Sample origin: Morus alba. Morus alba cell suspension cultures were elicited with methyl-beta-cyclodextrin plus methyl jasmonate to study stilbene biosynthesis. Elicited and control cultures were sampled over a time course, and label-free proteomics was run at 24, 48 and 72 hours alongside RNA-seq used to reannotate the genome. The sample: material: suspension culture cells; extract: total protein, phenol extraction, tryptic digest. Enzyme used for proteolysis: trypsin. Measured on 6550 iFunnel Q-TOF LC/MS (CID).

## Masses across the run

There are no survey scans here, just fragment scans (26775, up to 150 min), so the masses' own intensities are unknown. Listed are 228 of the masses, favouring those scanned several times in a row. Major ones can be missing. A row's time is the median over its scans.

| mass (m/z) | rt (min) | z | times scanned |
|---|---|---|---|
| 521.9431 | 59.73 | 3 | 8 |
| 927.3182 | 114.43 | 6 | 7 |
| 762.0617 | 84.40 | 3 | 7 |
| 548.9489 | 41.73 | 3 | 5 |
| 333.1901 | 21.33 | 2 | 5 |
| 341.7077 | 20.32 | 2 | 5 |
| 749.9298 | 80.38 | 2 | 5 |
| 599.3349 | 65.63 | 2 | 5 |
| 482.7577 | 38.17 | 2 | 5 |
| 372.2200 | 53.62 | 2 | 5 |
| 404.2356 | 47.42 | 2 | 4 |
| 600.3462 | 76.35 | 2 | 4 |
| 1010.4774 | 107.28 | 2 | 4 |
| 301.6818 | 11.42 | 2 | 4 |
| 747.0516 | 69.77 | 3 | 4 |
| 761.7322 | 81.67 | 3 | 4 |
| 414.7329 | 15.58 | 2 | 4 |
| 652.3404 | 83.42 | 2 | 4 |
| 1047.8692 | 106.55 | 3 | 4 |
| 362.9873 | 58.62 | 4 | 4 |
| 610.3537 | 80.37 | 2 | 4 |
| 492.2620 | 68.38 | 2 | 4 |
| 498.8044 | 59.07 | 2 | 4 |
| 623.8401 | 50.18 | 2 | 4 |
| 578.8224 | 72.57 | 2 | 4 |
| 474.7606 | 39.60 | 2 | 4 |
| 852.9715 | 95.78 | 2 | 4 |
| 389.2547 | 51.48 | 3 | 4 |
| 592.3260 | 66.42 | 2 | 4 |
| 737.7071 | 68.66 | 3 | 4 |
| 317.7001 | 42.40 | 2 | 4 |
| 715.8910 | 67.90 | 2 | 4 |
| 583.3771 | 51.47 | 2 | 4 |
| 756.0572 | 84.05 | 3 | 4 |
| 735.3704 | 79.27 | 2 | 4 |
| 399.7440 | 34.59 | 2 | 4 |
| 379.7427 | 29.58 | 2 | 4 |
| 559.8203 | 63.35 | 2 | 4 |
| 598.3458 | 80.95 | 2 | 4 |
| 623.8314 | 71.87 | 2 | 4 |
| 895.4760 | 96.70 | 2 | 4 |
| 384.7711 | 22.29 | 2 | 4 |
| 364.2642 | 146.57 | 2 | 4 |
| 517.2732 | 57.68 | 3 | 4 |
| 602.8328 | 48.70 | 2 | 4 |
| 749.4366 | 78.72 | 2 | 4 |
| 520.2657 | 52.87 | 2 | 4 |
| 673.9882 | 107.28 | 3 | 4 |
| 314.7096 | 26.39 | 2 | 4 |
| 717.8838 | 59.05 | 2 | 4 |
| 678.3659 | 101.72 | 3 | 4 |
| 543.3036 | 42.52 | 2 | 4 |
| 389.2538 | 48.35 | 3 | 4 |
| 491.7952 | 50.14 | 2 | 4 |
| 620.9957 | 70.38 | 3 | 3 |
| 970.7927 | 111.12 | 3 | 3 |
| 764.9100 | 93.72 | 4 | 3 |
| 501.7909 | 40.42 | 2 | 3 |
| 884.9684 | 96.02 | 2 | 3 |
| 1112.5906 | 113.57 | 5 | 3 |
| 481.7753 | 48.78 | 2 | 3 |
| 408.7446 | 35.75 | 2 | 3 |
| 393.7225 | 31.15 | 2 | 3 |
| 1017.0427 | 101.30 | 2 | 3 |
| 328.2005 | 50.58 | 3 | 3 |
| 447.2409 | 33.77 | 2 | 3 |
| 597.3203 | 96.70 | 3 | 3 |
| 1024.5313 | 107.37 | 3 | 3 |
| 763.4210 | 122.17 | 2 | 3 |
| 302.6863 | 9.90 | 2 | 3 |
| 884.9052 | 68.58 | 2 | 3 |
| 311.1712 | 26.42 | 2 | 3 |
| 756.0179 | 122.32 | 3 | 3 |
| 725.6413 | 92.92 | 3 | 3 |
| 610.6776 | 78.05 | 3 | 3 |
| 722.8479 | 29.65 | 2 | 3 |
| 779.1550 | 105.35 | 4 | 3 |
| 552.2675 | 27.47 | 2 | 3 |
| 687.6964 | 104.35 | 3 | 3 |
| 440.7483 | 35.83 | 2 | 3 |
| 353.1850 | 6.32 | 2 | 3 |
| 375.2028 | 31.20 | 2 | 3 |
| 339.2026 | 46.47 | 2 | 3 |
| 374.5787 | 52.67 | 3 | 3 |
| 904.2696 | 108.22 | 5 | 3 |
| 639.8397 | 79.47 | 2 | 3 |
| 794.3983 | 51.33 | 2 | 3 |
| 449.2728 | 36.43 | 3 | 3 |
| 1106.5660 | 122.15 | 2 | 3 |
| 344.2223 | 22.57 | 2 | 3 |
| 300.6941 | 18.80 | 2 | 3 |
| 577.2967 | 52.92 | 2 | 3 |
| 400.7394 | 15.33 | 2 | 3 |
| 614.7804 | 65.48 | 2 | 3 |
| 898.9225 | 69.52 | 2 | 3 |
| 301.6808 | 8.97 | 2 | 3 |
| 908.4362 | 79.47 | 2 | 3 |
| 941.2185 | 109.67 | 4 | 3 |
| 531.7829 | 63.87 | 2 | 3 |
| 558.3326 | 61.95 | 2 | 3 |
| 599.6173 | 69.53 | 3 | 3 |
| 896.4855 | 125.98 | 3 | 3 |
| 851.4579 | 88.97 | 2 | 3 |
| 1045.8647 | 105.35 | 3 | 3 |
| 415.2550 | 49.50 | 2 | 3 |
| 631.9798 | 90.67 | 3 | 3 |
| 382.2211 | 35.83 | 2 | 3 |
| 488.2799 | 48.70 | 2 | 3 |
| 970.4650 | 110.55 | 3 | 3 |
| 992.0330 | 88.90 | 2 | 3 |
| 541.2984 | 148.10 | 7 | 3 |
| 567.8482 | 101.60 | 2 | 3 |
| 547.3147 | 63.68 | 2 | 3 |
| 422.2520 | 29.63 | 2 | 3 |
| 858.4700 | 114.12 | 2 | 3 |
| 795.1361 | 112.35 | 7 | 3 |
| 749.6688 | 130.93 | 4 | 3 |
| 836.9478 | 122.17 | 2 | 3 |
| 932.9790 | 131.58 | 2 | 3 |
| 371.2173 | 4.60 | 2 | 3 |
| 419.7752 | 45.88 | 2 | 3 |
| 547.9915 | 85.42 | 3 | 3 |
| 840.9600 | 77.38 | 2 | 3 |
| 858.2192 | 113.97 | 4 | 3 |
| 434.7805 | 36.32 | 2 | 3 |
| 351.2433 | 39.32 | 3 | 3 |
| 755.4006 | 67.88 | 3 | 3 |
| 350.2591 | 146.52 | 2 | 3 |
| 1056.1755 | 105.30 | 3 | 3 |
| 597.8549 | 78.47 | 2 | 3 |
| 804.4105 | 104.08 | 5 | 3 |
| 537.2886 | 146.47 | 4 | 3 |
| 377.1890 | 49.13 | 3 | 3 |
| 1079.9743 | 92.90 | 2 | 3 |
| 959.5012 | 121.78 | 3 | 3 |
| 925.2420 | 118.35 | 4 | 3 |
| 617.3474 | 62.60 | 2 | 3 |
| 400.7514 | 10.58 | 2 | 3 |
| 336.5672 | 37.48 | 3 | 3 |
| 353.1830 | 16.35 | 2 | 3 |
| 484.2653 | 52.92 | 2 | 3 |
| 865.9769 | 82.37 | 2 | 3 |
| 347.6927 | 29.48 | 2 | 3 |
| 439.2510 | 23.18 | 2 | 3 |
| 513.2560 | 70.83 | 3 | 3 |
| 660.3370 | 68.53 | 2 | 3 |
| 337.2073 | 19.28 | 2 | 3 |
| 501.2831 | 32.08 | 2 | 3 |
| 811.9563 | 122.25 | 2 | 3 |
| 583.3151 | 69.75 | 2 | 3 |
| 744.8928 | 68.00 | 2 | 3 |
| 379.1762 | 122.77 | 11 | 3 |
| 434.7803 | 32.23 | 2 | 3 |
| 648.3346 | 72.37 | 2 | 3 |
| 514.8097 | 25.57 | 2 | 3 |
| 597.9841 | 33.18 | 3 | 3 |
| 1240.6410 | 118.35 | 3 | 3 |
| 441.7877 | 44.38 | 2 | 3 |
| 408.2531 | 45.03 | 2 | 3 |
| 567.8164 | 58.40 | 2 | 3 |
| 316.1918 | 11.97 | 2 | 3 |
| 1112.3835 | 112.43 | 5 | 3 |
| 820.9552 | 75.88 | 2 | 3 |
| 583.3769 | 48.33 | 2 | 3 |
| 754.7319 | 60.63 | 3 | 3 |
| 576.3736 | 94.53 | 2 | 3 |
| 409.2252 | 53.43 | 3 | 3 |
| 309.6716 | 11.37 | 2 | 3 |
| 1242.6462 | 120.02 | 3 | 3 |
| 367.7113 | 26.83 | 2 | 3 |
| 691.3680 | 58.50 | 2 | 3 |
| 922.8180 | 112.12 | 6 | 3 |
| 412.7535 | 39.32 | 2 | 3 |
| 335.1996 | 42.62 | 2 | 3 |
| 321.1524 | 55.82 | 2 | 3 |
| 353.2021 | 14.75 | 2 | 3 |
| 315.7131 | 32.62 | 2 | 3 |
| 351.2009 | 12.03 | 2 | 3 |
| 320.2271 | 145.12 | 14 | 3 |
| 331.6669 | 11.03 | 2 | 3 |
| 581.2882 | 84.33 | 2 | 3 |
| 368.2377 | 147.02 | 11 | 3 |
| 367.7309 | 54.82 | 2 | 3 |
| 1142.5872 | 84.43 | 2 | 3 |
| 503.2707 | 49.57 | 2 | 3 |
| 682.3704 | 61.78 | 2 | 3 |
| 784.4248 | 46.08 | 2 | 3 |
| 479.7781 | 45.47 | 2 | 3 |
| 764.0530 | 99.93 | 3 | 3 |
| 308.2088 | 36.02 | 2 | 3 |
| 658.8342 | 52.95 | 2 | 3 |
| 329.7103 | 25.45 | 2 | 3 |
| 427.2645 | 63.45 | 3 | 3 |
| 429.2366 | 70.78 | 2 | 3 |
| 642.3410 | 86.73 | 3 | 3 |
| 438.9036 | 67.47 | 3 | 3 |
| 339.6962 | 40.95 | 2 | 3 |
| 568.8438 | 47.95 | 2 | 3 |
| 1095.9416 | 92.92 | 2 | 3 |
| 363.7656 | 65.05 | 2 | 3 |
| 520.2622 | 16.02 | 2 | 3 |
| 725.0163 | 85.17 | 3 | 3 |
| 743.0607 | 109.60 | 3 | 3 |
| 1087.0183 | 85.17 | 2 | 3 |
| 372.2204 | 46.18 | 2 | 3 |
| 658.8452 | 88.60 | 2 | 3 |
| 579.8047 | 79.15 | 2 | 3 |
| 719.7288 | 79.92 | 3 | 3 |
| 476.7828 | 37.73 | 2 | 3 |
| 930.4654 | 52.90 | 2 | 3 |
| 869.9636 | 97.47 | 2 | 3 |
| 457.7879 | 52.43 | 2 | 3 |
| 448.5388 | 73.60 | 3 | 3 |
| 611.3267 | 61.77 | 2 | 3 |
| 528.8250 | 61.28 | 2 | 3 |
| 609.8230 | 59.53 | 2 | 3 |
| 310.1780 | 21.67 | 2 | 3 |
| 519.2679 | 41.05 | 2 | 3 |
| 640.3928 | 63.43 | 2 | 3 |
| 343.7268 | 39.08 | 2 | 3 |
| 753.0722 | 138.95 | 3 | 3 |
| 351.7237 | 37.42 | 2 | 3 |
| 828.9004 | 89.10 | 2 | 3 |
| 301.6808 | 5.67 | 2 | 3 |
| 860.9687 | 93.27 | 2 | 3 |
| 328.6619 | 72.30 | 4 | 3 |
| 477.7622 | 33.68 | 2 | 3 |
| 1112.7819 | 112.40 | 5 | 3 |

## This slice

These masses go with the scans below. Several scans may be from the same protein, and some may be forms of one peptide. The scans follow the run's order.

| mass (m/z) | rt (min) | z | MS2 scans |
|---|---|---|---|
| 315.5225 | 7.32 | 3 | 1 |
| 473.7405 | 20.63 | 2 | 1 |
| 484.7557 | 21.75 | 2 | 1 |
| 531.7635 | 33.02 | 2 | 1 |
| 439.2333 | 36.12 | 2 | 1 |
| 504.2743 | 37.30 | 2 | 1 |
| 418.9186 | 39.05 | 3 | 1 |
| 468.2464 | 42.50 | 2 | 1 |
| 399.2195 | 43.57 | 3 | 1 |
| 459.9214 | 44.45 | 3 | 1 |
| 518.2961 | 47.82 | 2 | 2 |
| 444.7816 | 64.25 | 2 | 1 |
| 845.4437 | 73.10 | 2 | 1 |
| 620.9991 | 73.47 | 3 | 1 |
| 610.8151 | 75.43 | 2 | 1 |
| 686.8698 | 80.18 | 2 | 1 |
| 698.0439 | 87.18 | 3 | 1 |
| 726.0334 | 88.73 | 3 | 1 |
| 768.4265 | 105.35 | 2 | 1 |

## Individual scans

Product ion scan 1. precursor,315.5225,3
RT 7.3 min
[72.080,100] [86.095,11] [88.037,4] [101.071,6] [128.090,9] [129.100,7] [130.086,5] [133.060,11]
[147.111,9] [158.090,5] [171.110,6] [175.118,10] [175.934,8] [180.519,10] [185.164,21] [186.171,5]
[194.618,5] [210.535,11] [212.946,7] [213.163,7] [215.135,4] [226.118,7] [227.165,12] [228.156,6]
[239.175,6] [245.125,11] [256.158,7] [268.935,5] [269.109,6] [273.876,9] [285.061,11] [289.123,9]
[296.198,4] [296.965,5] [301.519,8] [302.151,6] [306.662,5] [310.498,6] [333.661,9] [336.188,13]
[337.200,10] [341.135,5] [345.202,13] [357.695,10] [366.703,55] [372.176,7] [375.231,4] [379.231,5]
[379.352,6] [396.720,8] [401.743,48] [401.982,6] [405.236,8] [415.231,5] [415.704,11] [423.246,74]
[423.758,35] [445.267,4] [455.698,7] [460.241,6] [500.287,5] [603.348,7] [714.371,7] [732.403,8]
Putative IDs:
1. VLEEK(+43.01)RK: 75%
Matched peaks: 72.080: immonium V | 86.095: immonium L/I | 130.086: y1-NH3 | 147.111: y1 | 185.164: a2 | 213.163: b2 | 357.695: y5-H2O++ | 366.703: y5++ | 372.176: internal LEE | 423.246: y6++ | 603.348: y4 | 732.403: y5

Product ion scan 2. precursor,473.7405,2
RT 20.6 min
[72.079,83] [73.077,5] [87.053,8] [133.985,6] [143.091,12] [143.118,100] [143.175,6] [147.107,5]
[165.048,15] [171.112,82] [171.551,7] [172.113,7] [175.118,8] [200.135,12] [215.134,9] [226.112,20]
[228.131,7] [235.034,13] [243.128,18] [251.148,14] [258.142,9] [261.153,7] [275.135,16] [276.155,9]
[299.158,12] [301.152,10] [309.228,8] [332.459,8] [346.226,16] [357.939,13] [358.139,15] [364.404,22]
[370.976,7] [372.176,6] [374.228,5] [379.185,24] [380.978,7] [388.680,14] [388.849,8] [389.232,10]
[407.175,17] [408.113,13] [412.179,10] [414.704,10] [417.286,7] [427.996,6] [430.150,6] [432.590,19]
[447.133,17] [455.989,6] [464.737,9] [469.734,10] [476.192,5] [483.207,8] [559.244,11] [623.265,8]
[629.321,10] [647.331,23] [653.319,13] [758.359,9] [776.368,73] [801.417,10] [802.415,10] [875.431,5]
Putative IDs:
1. AVEEELEK: 95%
Matched peaks: 72.079: immonium V | 143.118: a2 | 171.112: b2 | 258.142: y2-H2O | 276.155: y2 | 372.176: internal EEL | 388.680: y6++ | 389.232: y3 | 464.737: precursor-H2O++ | 629.321: y5-H2O | 647.331: y5 | 653.319: b6-H2O | 758.359: y6-H2O | 776.368: y6 | 875.431: y7

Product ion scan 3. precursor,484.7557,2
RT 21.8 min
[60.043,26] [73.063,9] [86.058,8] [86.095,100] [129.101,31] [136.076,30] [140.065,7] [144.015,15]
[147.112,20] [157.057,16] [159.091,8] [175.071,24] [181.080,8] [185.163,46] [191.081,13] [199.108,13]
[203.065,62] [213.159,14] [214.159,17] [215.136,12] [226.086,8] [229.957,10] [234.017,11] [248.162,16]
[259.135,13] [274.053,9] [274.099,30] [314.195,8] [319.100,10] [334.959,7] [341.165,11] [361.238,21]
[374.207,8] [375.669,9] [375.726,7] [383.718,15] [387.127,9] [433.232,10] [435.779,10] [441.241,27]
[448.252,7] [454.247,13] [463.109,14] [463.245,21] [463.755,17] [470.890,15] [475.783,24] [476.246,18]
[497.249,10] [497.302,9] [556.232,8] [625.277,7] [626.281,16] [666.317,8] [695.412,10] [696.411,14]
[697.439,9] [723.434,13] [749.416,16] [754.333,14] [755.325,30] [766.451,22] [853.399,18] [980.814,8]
Putative IDs:
1. SDAYK(+43.01)ITK: 85%
Matched peaks: 60.043: a1 | 86.095: immonium L/I | 129.101: y1-H2O | 136.076: immonium Y | 147.112: y1 | 175.071: a2 | 203.065: b2 | 248.162: y2 | 274.099: b3 | 361.238: y3 | 441.241: y7++ | 448.252: internal YK(+43.01)I | 476.246: precursor-NH3++ | 695.412: y5 | 749.416: y6-NH3 | 766.451: y6

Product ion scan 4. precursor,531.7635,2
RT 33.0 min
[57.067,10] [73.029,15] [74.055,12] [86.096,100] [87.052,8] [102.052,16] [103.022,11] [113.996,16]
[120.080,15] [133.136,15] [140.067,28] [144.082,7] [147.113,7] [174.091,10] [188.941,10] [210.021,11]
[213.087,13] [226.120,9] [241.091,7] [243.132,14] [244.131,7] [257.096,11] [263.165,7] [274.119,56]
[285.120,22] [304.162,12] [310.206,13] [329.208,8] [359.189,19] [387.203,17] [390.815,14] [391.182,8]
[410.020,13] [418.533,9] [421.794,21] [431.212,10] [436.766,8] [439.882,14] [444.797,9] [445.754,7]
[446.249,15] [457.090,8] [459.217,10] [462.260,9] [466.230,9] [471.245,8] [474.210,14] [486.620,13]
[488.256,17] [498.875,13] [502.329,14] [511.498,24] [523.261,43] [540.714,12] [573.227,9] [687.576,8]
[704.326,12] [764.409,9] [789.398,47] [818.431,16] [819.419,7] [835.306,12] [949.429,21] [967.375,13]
Putative IDs:
1. IC(+57.02)LTTDPDK: 99%
Matched peaks: 86.096: immonium L/I | 147.113: y1 | 244.131: y2-H2O | 274.119: b2 | 359.189: y3 | 387.203: b3 | 431.212: internal LTTD | 474.210: y4 | 488.256: b4 | 704.326: b6 | 789.398: y7 | 949.429: y8

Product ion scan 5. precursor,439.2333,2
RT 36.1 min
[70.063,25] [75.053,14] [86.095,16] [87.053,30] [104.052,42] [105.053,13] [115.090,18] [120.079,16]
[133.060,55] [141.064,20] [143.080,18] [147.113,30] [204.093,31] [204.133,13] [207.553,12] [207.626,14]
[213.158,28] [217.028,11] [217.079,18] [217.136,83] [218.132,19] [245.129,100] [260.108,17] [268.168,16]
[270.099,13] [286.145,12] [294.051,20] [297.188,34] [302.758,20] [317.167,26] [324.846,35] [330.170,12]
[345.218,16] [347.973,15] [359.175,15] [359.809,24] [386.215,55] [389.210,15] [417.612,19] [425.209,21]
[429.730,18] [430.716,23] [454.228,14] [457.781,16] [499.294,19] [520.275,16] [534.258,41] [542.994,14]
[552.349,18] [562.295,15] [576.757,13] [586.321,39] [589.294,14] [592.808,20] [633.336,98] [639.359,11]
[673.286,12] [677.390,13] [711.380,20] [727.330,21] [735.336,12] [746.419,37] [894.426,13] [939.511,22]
Putative IDs:
1. MLVC(+57.02)VAGK: 95%
Matched peaks: 86.095: immonium L/I | 104.052: immonium M | 147.113: y1 | 204.133: y2 | 217.136: a2 | 245.129: b2 | 359.175: internal VC(+57.02)V | 430.716: precursor-NH3++ | 633.336: y6 | 746.419: y7

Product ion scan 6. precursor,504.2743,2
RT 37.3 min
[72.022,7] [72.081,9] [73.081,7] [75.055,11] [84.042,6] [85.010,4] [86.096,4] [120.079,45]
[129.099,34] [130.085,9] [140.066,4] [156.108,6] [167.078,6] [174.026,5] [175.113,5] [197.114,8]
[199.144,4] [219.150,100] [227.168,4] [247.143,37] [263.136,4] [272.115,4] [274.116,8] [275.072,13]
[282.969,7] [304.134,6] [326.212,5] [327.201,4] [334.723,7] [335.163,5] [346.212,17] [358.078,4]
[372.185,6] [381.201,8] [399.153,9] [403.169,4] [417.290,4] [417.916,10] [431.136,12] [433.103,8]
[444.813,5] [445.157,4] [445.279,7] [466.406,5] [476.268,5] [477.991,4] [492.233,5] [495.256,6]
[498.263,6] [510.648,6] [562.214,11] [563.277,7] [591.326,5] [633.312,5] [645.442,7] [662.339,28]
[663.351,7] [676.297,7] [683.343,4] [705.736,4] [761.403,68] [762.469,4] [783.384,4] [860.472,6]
Putative IDs:
1. FVVVADETK: 99%
Matched peaks: 72.081: immonium V | 120.079: immonium F | 130.085: y1-NH3 | 199.144: internal VV | 219.150: a2 | 247.143: b2 | 346.212: b3 | 381.201: y7++ | 445.279: b4 | 492.233: y4 | 563.277: y5 | 662.339: y6 | 761.403: y7 | 860.472: y8

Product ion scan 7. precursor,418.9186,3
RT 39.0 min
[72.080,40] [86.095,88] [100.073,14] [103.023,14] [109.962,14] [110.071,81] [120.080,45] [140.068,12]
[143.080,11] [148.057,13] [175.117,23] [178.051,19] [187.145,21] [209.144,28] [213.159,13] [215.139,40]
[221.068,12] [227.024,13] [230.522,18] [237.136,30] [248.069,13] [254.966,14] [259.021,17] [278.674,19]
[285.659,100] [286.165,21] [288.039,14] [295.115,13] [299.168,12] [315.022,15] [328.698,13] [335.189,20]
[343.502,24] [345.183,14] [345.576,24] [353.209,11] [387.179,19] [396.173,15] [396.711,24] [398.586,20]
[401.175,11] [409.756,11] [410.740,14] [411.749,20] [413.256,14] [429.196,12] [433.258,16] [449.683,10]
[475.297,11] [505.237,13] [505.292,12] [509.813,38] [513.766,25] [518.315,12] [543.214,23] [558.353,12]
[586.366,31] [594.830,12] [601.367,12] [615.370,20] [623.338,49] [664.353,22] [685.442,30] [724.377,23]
Putative IDs:
1. HVPVHVGGALIR: 90%
Matched peaks: 72.080: immonium V | 86.095: immonium L/I | 110.071: immonium H | 175.117: y1 | 209.144: a2 | 237.136: b2 | 285.659: b5++ | 299.168: internal GGAL | 335.189: b6++ | 411.749: y8++ | 433.258: b4 | 509.813: y10++ | 586.366: y6 | 685.442: y7

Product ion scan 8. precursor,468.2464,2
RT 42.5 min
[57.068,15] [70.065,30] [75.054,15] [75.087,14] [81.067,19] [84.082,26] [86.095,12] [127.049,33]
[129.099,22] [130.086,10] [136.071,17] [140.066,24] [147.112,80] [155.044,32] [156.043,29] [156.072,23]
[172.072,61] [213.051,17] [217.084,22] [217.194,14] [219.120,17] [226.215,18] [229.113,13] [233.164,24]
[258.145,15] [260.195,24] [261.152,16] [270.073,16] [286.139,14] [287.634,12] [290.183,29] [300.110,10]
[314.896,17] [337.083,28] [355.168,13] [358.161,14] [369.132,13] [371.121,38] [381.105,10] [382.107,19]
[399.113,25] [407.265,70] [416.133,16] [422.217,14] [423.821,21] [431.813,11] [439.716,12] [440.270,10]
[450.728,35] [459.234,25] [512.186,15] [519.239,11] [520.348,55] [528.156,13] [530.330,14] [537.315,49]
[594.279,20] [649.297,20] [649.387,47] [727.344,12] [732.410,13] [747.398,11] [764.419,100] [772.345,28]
Putative IDs:
1. GNDEIFIK: 99%
Matched peaks: 84.082: immonium K-NH3 | 86.095: immonium L/I | 130.086: y1-NH3 | 147.112: y1 | 155.044: b2-NH3 | 172.072: b2 | 260.195: y2 | 270.073: b3-NH3 | 358.161: internal DEI | 399.113: b4-NH3 | 407.265: y3 | 416.133: b4 | 459.234: precursor-H2O++ | 520.348: y4 | 649.387: y5 | 747.398: y6-NH3 | 764.419: y6 | 772.345: b7-NH3

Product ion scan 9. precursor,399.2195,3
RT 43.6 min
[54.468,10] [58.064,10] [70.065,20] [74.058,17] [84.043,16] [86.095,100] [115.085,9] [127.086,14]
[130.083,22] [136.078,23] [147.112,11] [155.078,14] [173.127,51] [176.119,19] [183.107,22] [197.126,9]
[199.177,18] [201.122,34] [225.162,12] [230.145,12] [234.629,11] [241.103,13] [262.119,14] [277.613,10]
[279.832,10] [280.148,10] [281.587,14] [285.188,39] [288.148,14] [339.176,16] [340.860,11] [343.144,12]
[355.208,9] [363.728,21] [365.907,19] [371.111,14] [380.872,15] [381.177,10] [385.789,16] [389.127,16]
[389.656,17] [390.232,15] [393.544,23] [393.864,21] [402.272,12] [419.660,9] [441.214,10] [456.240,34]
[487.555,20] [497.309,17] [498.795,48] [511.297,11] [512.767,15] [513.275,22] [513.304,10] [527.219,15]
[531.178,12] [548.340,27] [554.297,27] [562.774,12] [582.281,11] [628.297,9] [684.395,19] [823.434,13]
Putative IDs:
1. K(+43.01)IDLELEHR: 40%
Matched peaks: 84.043: immonium E-H2O | 86.095: immonium L/I | 285.188: b2 | 441.214: y3 | 512.767: y8++ | 554.297: y4

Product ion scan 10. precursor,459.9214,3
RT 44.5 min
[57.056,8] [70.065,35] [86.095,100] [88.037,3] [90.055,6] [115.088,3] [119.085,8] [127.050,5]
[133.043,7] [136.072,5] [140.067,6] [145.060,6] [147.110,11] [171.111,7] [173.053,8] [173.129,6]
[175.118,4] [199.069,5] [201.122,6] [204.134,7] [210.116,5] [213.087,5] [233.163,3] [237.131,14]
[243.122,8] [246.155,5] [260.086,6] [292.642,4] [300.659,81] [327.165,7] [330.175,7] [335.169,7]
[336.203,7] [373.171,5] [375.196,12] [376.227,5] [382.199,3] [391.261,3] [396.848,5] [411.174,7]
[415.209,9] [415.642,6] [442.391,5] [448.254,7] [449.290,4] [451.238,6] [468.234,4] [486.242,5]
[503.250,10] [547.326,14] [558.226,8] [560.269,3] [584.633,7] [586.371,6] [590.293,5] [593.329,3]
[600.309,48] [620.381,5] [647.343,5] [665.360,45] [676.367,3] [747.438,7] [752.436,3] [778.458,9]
Putative IDs:
1. HVVITDLPQEAR: 99%
Matched peaks: 70.065: immonium P | 86.095: immonium L/I | 175.118: y1 | 237.131: b2 | 246.155: y2 | 300.659: y5++ | 336.203: b3 | 375.196: y3 | 449.290: b4 | 503.250: y4 | 600.309: y5 | 647.343: b6-H2O | 665.360: b6 | 778.458: b7
Apparently also in the isolation window: GDSIVLMGK, charge 2, m/z 460.25; its peaks: 204.134: y2 | 260.086: b3 | 373.171: b4 | 547.326: y5 | 747.438: y7

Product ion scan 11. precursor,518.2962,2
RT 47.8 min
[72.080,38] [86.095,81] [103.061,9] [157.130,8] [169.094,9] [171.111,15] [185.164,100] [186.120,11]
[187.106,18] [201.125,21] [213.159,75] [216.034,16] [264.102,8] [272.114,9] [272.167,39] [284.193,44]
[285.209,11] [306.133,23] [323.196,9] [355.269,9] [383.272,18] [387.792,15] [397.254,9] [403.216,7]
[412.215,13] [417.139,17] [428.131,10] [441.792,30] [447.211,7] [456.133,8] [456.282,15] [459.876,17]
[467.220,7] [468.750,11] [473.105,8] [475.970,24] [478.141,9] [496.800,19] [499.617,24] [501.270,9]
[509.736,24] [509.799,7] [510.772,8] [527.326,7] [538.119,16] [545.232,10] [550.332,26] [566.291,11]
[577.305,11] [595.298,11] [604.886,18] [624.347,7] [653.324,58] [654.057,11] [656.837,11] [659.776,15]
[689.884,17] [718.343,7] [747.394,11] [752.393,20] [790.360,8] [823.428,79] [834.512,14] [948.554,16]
Putative IDs:
1. VLAVSVEYR: 99%
Matched peaks: 72.080: immonium V | 86.095: immonium L/I | 171.111: internal AV | 185.164: a2 | 187.106: internal VS | 213.159: b2 | 284.193: b3 | 403.216: y7-H2O++ | 412.215: y7++ | 467.220: y3 | 566.291: y4 | 653.324: y5 | 752.393: y6 | 823.428: y7

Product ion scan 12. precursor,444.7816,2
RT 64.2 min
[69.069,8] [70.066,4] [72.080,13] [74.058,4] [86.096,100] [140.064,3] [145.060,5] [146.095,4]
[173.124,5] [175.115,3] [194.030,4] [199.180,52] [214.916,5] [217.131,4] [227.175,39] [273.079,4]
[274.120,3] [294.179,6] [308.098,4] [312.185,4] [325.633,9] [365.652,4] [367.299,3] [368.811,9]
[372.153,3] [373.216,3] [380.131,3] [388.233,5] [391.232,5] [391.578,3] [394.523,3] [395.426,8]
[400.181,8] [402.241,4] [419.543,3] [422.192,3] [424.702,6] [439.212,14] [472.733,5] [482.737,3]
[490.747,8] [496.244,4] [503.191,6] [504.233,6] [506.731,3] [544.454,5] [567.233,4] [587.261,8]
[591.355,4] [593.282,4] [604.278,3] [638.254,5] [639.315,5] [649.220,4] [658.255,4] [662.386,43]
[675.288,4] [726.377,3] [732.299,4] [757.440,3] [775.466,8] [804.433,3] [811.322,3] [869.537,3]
Putative IDs:
1. ILASIPFK: 95%
Matched peaks: 70.066: immonium P | 86.096: immonium L/I | 199.180: a2 | 227.175: b2 | 294.179: y2 | 388.233: y7++ | 391.232: y3 | 591.355: y5 | 662.386: y6 | 775.466: y7

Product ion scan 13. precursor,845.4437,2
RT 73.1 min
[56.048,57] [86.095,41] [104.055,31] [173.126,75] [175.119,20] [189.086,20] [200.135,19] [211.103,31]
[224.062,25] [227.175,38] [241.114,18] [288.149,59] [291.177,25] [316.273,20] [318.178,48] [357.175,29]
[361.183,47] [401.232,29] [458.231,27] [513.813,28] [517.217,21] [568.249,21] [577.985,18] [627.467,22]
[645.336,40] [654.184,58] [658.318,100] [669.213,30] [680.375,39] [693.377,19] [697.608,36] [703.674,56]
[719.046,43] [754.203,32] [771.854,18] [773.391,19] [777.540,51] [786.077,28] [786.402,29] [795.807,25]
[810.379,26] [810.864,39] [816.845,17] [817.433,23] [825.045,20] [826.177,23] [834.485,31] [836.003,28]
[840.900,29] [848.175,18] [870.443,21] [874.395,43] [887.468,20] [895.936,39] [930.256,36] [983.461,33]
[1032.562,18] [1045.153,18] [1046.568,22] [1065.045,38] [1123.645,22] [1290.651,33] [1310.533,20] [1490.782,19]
Putative IDs:
1. SLSINEFLKPAEGER: 90%
Matched peaks: 86.095: immonium L/I | 173.126: a2 | 175.119: y1 | 357.175: internal INE | 361.183: y3 | 401.232: b4 | 645.336: y11++ | 658.318: y6 | 773.391: b7-H2O | 786.402: y7 | 887.468: b8-NH3 | 1032.562: b9 | 1046.568: y9

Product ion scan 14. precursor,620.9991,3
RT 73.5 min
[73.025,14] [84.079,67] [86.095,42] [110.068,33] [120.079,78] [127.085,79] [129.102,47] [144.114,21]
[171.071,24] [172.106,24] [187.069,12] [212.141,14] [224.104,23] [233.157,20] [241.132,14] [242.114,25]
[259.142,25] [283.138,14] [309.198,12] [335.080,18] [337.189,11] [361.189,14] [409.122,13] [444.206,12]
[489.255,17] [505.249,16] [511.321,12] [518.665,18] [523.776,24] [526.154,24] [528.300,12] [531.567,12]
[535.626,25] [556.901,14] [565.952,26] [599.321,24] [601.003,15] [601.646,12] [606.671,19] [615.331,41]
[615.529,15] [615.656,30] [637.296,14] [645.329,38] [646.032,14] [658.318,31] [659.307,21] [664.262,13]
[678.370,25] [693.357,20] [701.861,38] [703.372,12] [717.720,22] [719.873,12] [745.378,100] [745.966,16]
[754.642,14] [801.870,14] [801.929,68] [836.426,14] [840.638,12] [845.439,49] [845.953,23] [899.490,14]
Relative to scan 13, the neutral mass is about 171.10 Da heavier. Recurring here: scan 13's y3, y6 and y11++.
Putative IDs:
1. K(+43.01)SLSINEFLKPAEGER: 90%
Matched peaks: 86.095: immonium L/I | 120.079: immonium F | 144.114: a1 | 187.069: internal EG | 241.132: b2-H2O | 242.114: b2-NH3 | 259.142: b2 | 361.189: y3 | 444.206: internal SINE | 523.776: y9++ | 615.331: precursor-NH3+++ | 645.329: y11++ | 658.318: y6 | 693.357: y12-NH3++ | 701.861: y12++ | 745.378: y13++ | 801.929: y14++ | 836.426: y15-H2O++ | 845.439: y15++ | 899.490: y8

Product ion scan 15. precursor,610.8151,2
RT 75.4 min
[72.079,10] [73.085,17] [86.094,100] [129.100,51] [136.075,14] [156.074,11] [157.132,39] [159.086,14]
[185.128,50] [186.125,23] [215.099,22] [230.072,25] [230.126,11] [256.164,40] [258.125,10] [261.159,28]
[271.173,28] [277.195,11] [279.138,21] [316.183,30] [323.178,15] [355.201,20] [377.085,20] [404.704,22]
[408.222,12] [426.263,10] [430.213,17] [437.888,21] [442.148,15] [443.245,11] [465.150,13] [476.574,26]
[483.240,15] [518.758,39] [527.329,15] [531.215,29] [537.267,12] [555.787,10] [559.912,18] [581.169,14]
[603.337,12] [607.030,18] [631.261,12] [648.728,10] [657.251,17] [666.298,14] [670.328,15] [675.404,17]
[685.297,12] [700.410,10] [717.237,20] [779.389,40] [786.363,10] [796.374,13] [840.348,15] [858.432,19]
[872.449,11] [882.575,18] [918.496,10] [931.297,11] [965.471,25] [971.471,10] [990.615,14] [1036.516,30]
Putative IDs:
1. LAAWLEEFNK: 90%
Matched peaks: 86.094: immonium L/I | 157.132: a2 | 185.128: b2 | 256.164: b3 | 261.159: y2 | 408.222: y3 | 483.240: y7++ | 518.758: y8++ | 537.267: y4 | 666.298: y5 | 779.389: y6 | 965.471: y7 | 1036.516: y8

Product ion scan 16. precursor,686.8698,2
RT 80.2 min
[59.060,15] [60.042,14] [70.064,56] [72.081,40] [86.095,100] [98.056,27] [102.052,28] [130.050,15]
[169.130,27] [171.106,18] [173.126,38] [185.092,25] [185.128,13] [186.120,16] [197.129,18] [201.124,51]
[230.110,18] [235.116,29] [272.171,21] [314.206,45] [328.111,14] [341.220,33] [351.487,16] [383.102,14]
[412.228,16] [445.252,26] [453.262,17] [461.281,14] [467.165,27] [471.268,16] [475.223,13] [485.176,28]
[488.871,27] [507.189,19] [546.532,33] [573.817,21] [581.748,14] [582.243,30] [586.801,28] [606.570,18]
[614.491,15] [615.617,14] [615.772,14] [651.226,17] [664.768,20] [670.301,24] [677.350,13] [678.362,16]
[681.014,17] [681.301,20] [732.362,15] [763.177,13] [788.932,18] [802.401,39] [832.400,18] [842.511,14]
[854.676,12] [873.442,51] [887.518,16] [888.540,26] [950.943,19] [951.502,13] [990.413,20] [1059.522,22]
Putative IDs:
1. SILWAANFEPPK: 90%
Matched peaks: 70.064: immonium P | 86.095: immonium L/I | 173.126: a2 | 201.124: b2 | 314.206: b3 | 341.220: y3 | 586.801: y10++ | 678.362: precursor-NH3++ | 802.401: y7 | 873.442: y8 | 1059.522: y9

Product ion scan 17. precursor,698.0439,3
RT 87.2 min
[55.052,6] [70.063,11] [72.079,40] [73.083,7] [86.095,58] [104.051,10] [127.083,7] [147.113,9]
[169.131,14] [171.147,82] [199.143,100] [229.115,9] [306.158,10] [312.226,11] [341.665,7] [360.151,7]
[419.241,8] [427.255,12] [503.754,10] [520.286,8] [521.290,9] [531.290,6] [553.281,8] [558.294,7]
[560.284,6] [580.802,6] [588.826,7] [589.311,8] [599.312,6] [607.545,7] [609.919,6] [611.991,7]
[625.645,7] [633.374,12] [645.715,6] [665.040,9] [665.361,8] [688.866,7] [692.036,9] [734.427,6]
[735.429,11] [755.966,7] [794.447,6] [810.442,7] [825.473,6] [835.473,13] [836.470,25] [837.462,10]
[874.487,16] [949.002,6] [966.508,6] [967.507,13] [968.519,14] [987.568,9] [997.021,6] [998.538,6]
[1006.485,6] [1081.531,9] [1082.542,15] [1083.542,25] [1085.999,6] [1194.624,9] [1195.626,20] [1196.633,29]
Putative IDs: unassigned

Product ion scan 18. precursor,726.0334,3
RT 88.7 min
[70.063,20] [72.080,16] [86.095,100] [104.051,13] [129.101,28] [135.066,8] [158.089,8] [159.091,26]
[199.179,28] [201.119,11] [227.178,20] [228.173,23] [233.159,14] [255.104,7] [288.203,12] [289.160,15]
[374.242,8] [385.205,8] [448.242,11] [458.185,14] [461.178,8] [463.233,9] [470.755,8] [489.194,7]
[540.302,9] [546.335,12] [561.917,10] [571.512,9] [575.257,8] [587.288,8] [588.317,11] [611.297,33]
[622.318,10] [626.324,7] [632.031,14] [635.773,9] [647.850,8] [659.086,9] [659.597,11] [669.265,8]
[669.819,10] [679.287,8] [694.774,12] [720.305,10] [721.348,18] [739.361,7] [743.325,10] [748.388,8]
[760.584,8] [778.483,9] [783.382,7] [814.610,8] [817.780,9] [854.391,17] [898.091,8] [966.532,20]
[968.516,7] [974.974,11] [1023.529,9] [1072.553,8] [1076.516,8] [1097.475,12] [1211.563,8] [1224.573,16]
Putative IDs:
1. VKPDLDGLGALGDAGWYC(+57.02)IR: 90%
Matched peaks: 70.063: immonium P | 72.080: immonium V | 86.095: immonium L/I | 159.091: immonium W | 228.173: b2 | 288.203: y2 | 448.242: y3 | 540.302: b11++ | 611.297: y4 | 626.324: b13++ | 669.819: y12++ | 854.391: y6 | 966.532: b10 | 974.974: y18++ | 1097.475: y9

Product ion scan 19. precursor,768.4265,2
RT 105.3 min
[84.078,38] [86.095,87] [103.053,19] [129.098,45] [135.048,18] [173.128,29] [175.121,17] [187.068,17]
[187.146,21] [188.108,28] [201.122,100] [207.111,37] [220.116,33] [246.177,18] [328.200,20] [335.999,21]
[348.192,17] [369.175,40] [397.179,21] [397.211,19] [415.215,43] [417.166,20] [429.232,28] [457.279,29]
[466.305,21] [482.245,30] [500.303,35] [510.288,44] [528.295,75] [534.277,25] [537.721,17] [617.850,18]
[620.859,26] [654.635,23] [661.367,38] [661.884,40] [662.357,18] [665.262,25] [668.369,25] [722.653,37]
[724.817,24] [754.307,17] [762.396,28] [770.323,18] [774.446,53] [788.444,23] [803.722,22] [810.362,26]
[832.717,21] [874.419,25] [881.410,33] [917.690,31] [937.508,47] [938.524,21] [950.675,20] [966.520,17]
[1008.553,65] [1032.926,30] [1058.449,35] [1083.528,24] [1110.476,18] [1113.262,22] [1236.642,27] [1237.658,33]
Putative IDs:
1. SLVDIAYIPFIER: 99%
Matched peaks: 86.095: immonium L/I | 173.128: a2 | 175.121: y1 | 201.122: b2 | 348.192: internal IAY | 397.211: b4-H2O | 415.215: b4 | 500.303: a5 | 510.288: b5-H2O | 528.295: b5 | 661.367: y5 | 668.369: y11++ | 762.396: b7 | 774.446: y6 | 937.508: y7 | 1008.553: y8 | 1236.642: y10

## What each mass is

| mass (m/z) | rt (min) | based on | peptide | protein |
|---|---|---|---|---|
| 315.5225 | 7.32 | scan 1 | VLEEK(+43.01)RK (uncertain) | Hyaluronan/mRNA-binding protein domain-containing protein (W9RPW5), if the peptide is right |
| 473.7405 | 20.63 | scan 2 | AVEEELEK | Hypersensitive-induced response protein 1 (W9S324) |
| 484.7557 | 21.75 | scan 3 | SDAYK(+43.01)ITK | glutathione transferase (W9QWL1) |
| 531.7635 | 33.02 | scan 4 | IC(+57.02)LTTDPDK | C2 domain-containing protein (W9RCA0) |
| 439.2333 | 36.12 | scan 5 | MLVC(+57.02)VAGK | Putative carboxylesterase 12 (W9S910) |
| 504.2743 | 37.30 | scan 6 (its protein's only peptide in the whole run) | FVVVADETK | ribose-5-phosphate isomerase (W9RQW9) (rests on one peptide) |
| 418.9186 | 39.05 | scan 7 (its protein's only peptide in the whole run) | HVPVHVGGALIR | 4-hydroxy-4-methyl-2-oxoglutarate aldolase (W9QJ00) (rests on one peptide) |
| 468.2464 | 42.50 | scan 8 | GNDEIFIK | Hyaluronan/mRNA-binding protein domain-containing protein (W9RPW5) |
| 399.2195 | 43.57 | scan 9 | K(+43.01)IDLELEHR (only a guess) | GDSL esterase/lipase (W9RCN6), if the peptide is right |
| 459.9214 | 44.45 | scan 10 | HVVITDLPQEAR | Putative oxidoreductase (W9QXT2) |
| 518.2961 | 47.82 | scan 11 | VLAVSVEYR | Putative carboxylesterase 12 (W9S910) |
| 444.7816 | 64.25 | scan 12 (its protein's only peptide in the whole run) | ILASIPFK | Phosphoribosylaminoimidazole-succinocarboxamide synthase, chloroplastic (W9RG16) (rests on one peptide) |
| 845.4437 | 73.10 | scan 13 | SLSINEFLKPAEGER | Hyaluronan/mRNA-binding protein domain-containing protein (W9RPW5) |
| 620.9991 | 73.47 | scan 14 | K(+43.01)SLSINEFLKPAEGER | Hyaluronan/mRNA-binding protein domain-containing protein (W9RPW5) |
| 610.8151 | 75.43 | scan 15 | LAAWLEEFNK | glutathione transferase (W9QWL1) |
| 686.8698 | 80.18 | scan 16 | SILWAANFEPPK | Putative oxidoreductase (W9QXT2) |
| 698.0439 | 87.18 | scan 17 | unlabelled | - |
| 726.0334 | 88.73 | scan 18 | VKPDLDGLGALGDAGWYC(+57.02)IR | Putative oxidoreductase (W9QXT2) |
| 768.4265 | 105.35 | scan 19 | SLVDIAYIPFIER | glutathione transferase (W9QWL1) |

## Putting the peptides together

- Scans 3, 15 and 19: 3 peptides of glutathione transferase (L484_005714, W9QWL1, Morus notabilis). These scans cover residues 182-194 and 214-231 of its 418 residues.
- Scans 5 and 11: 2 peptides of Putative carboxylesterase 12 (L484_012347, W9S910, Morus notabilis). These scans cover residues 107-115 and 359-366 of its 423 residues.
- Scans 8, 13 and 14: 3 peptides of Hyaluronan/mRNA-binding protein domain-containing protein (L484_024026, W9RPW5, Morus notabilis). These scans cover residues 304-311 and 331-346 of its 463 residues. Scan 1 may belong here too.
- Scans 10, 16 and 18: 3 peptides of Putative oxidoreductase (L484_016460, W9QXT2, Morus notabilis). These scans cover residues 175-206 and 298-309 of its 360 residues.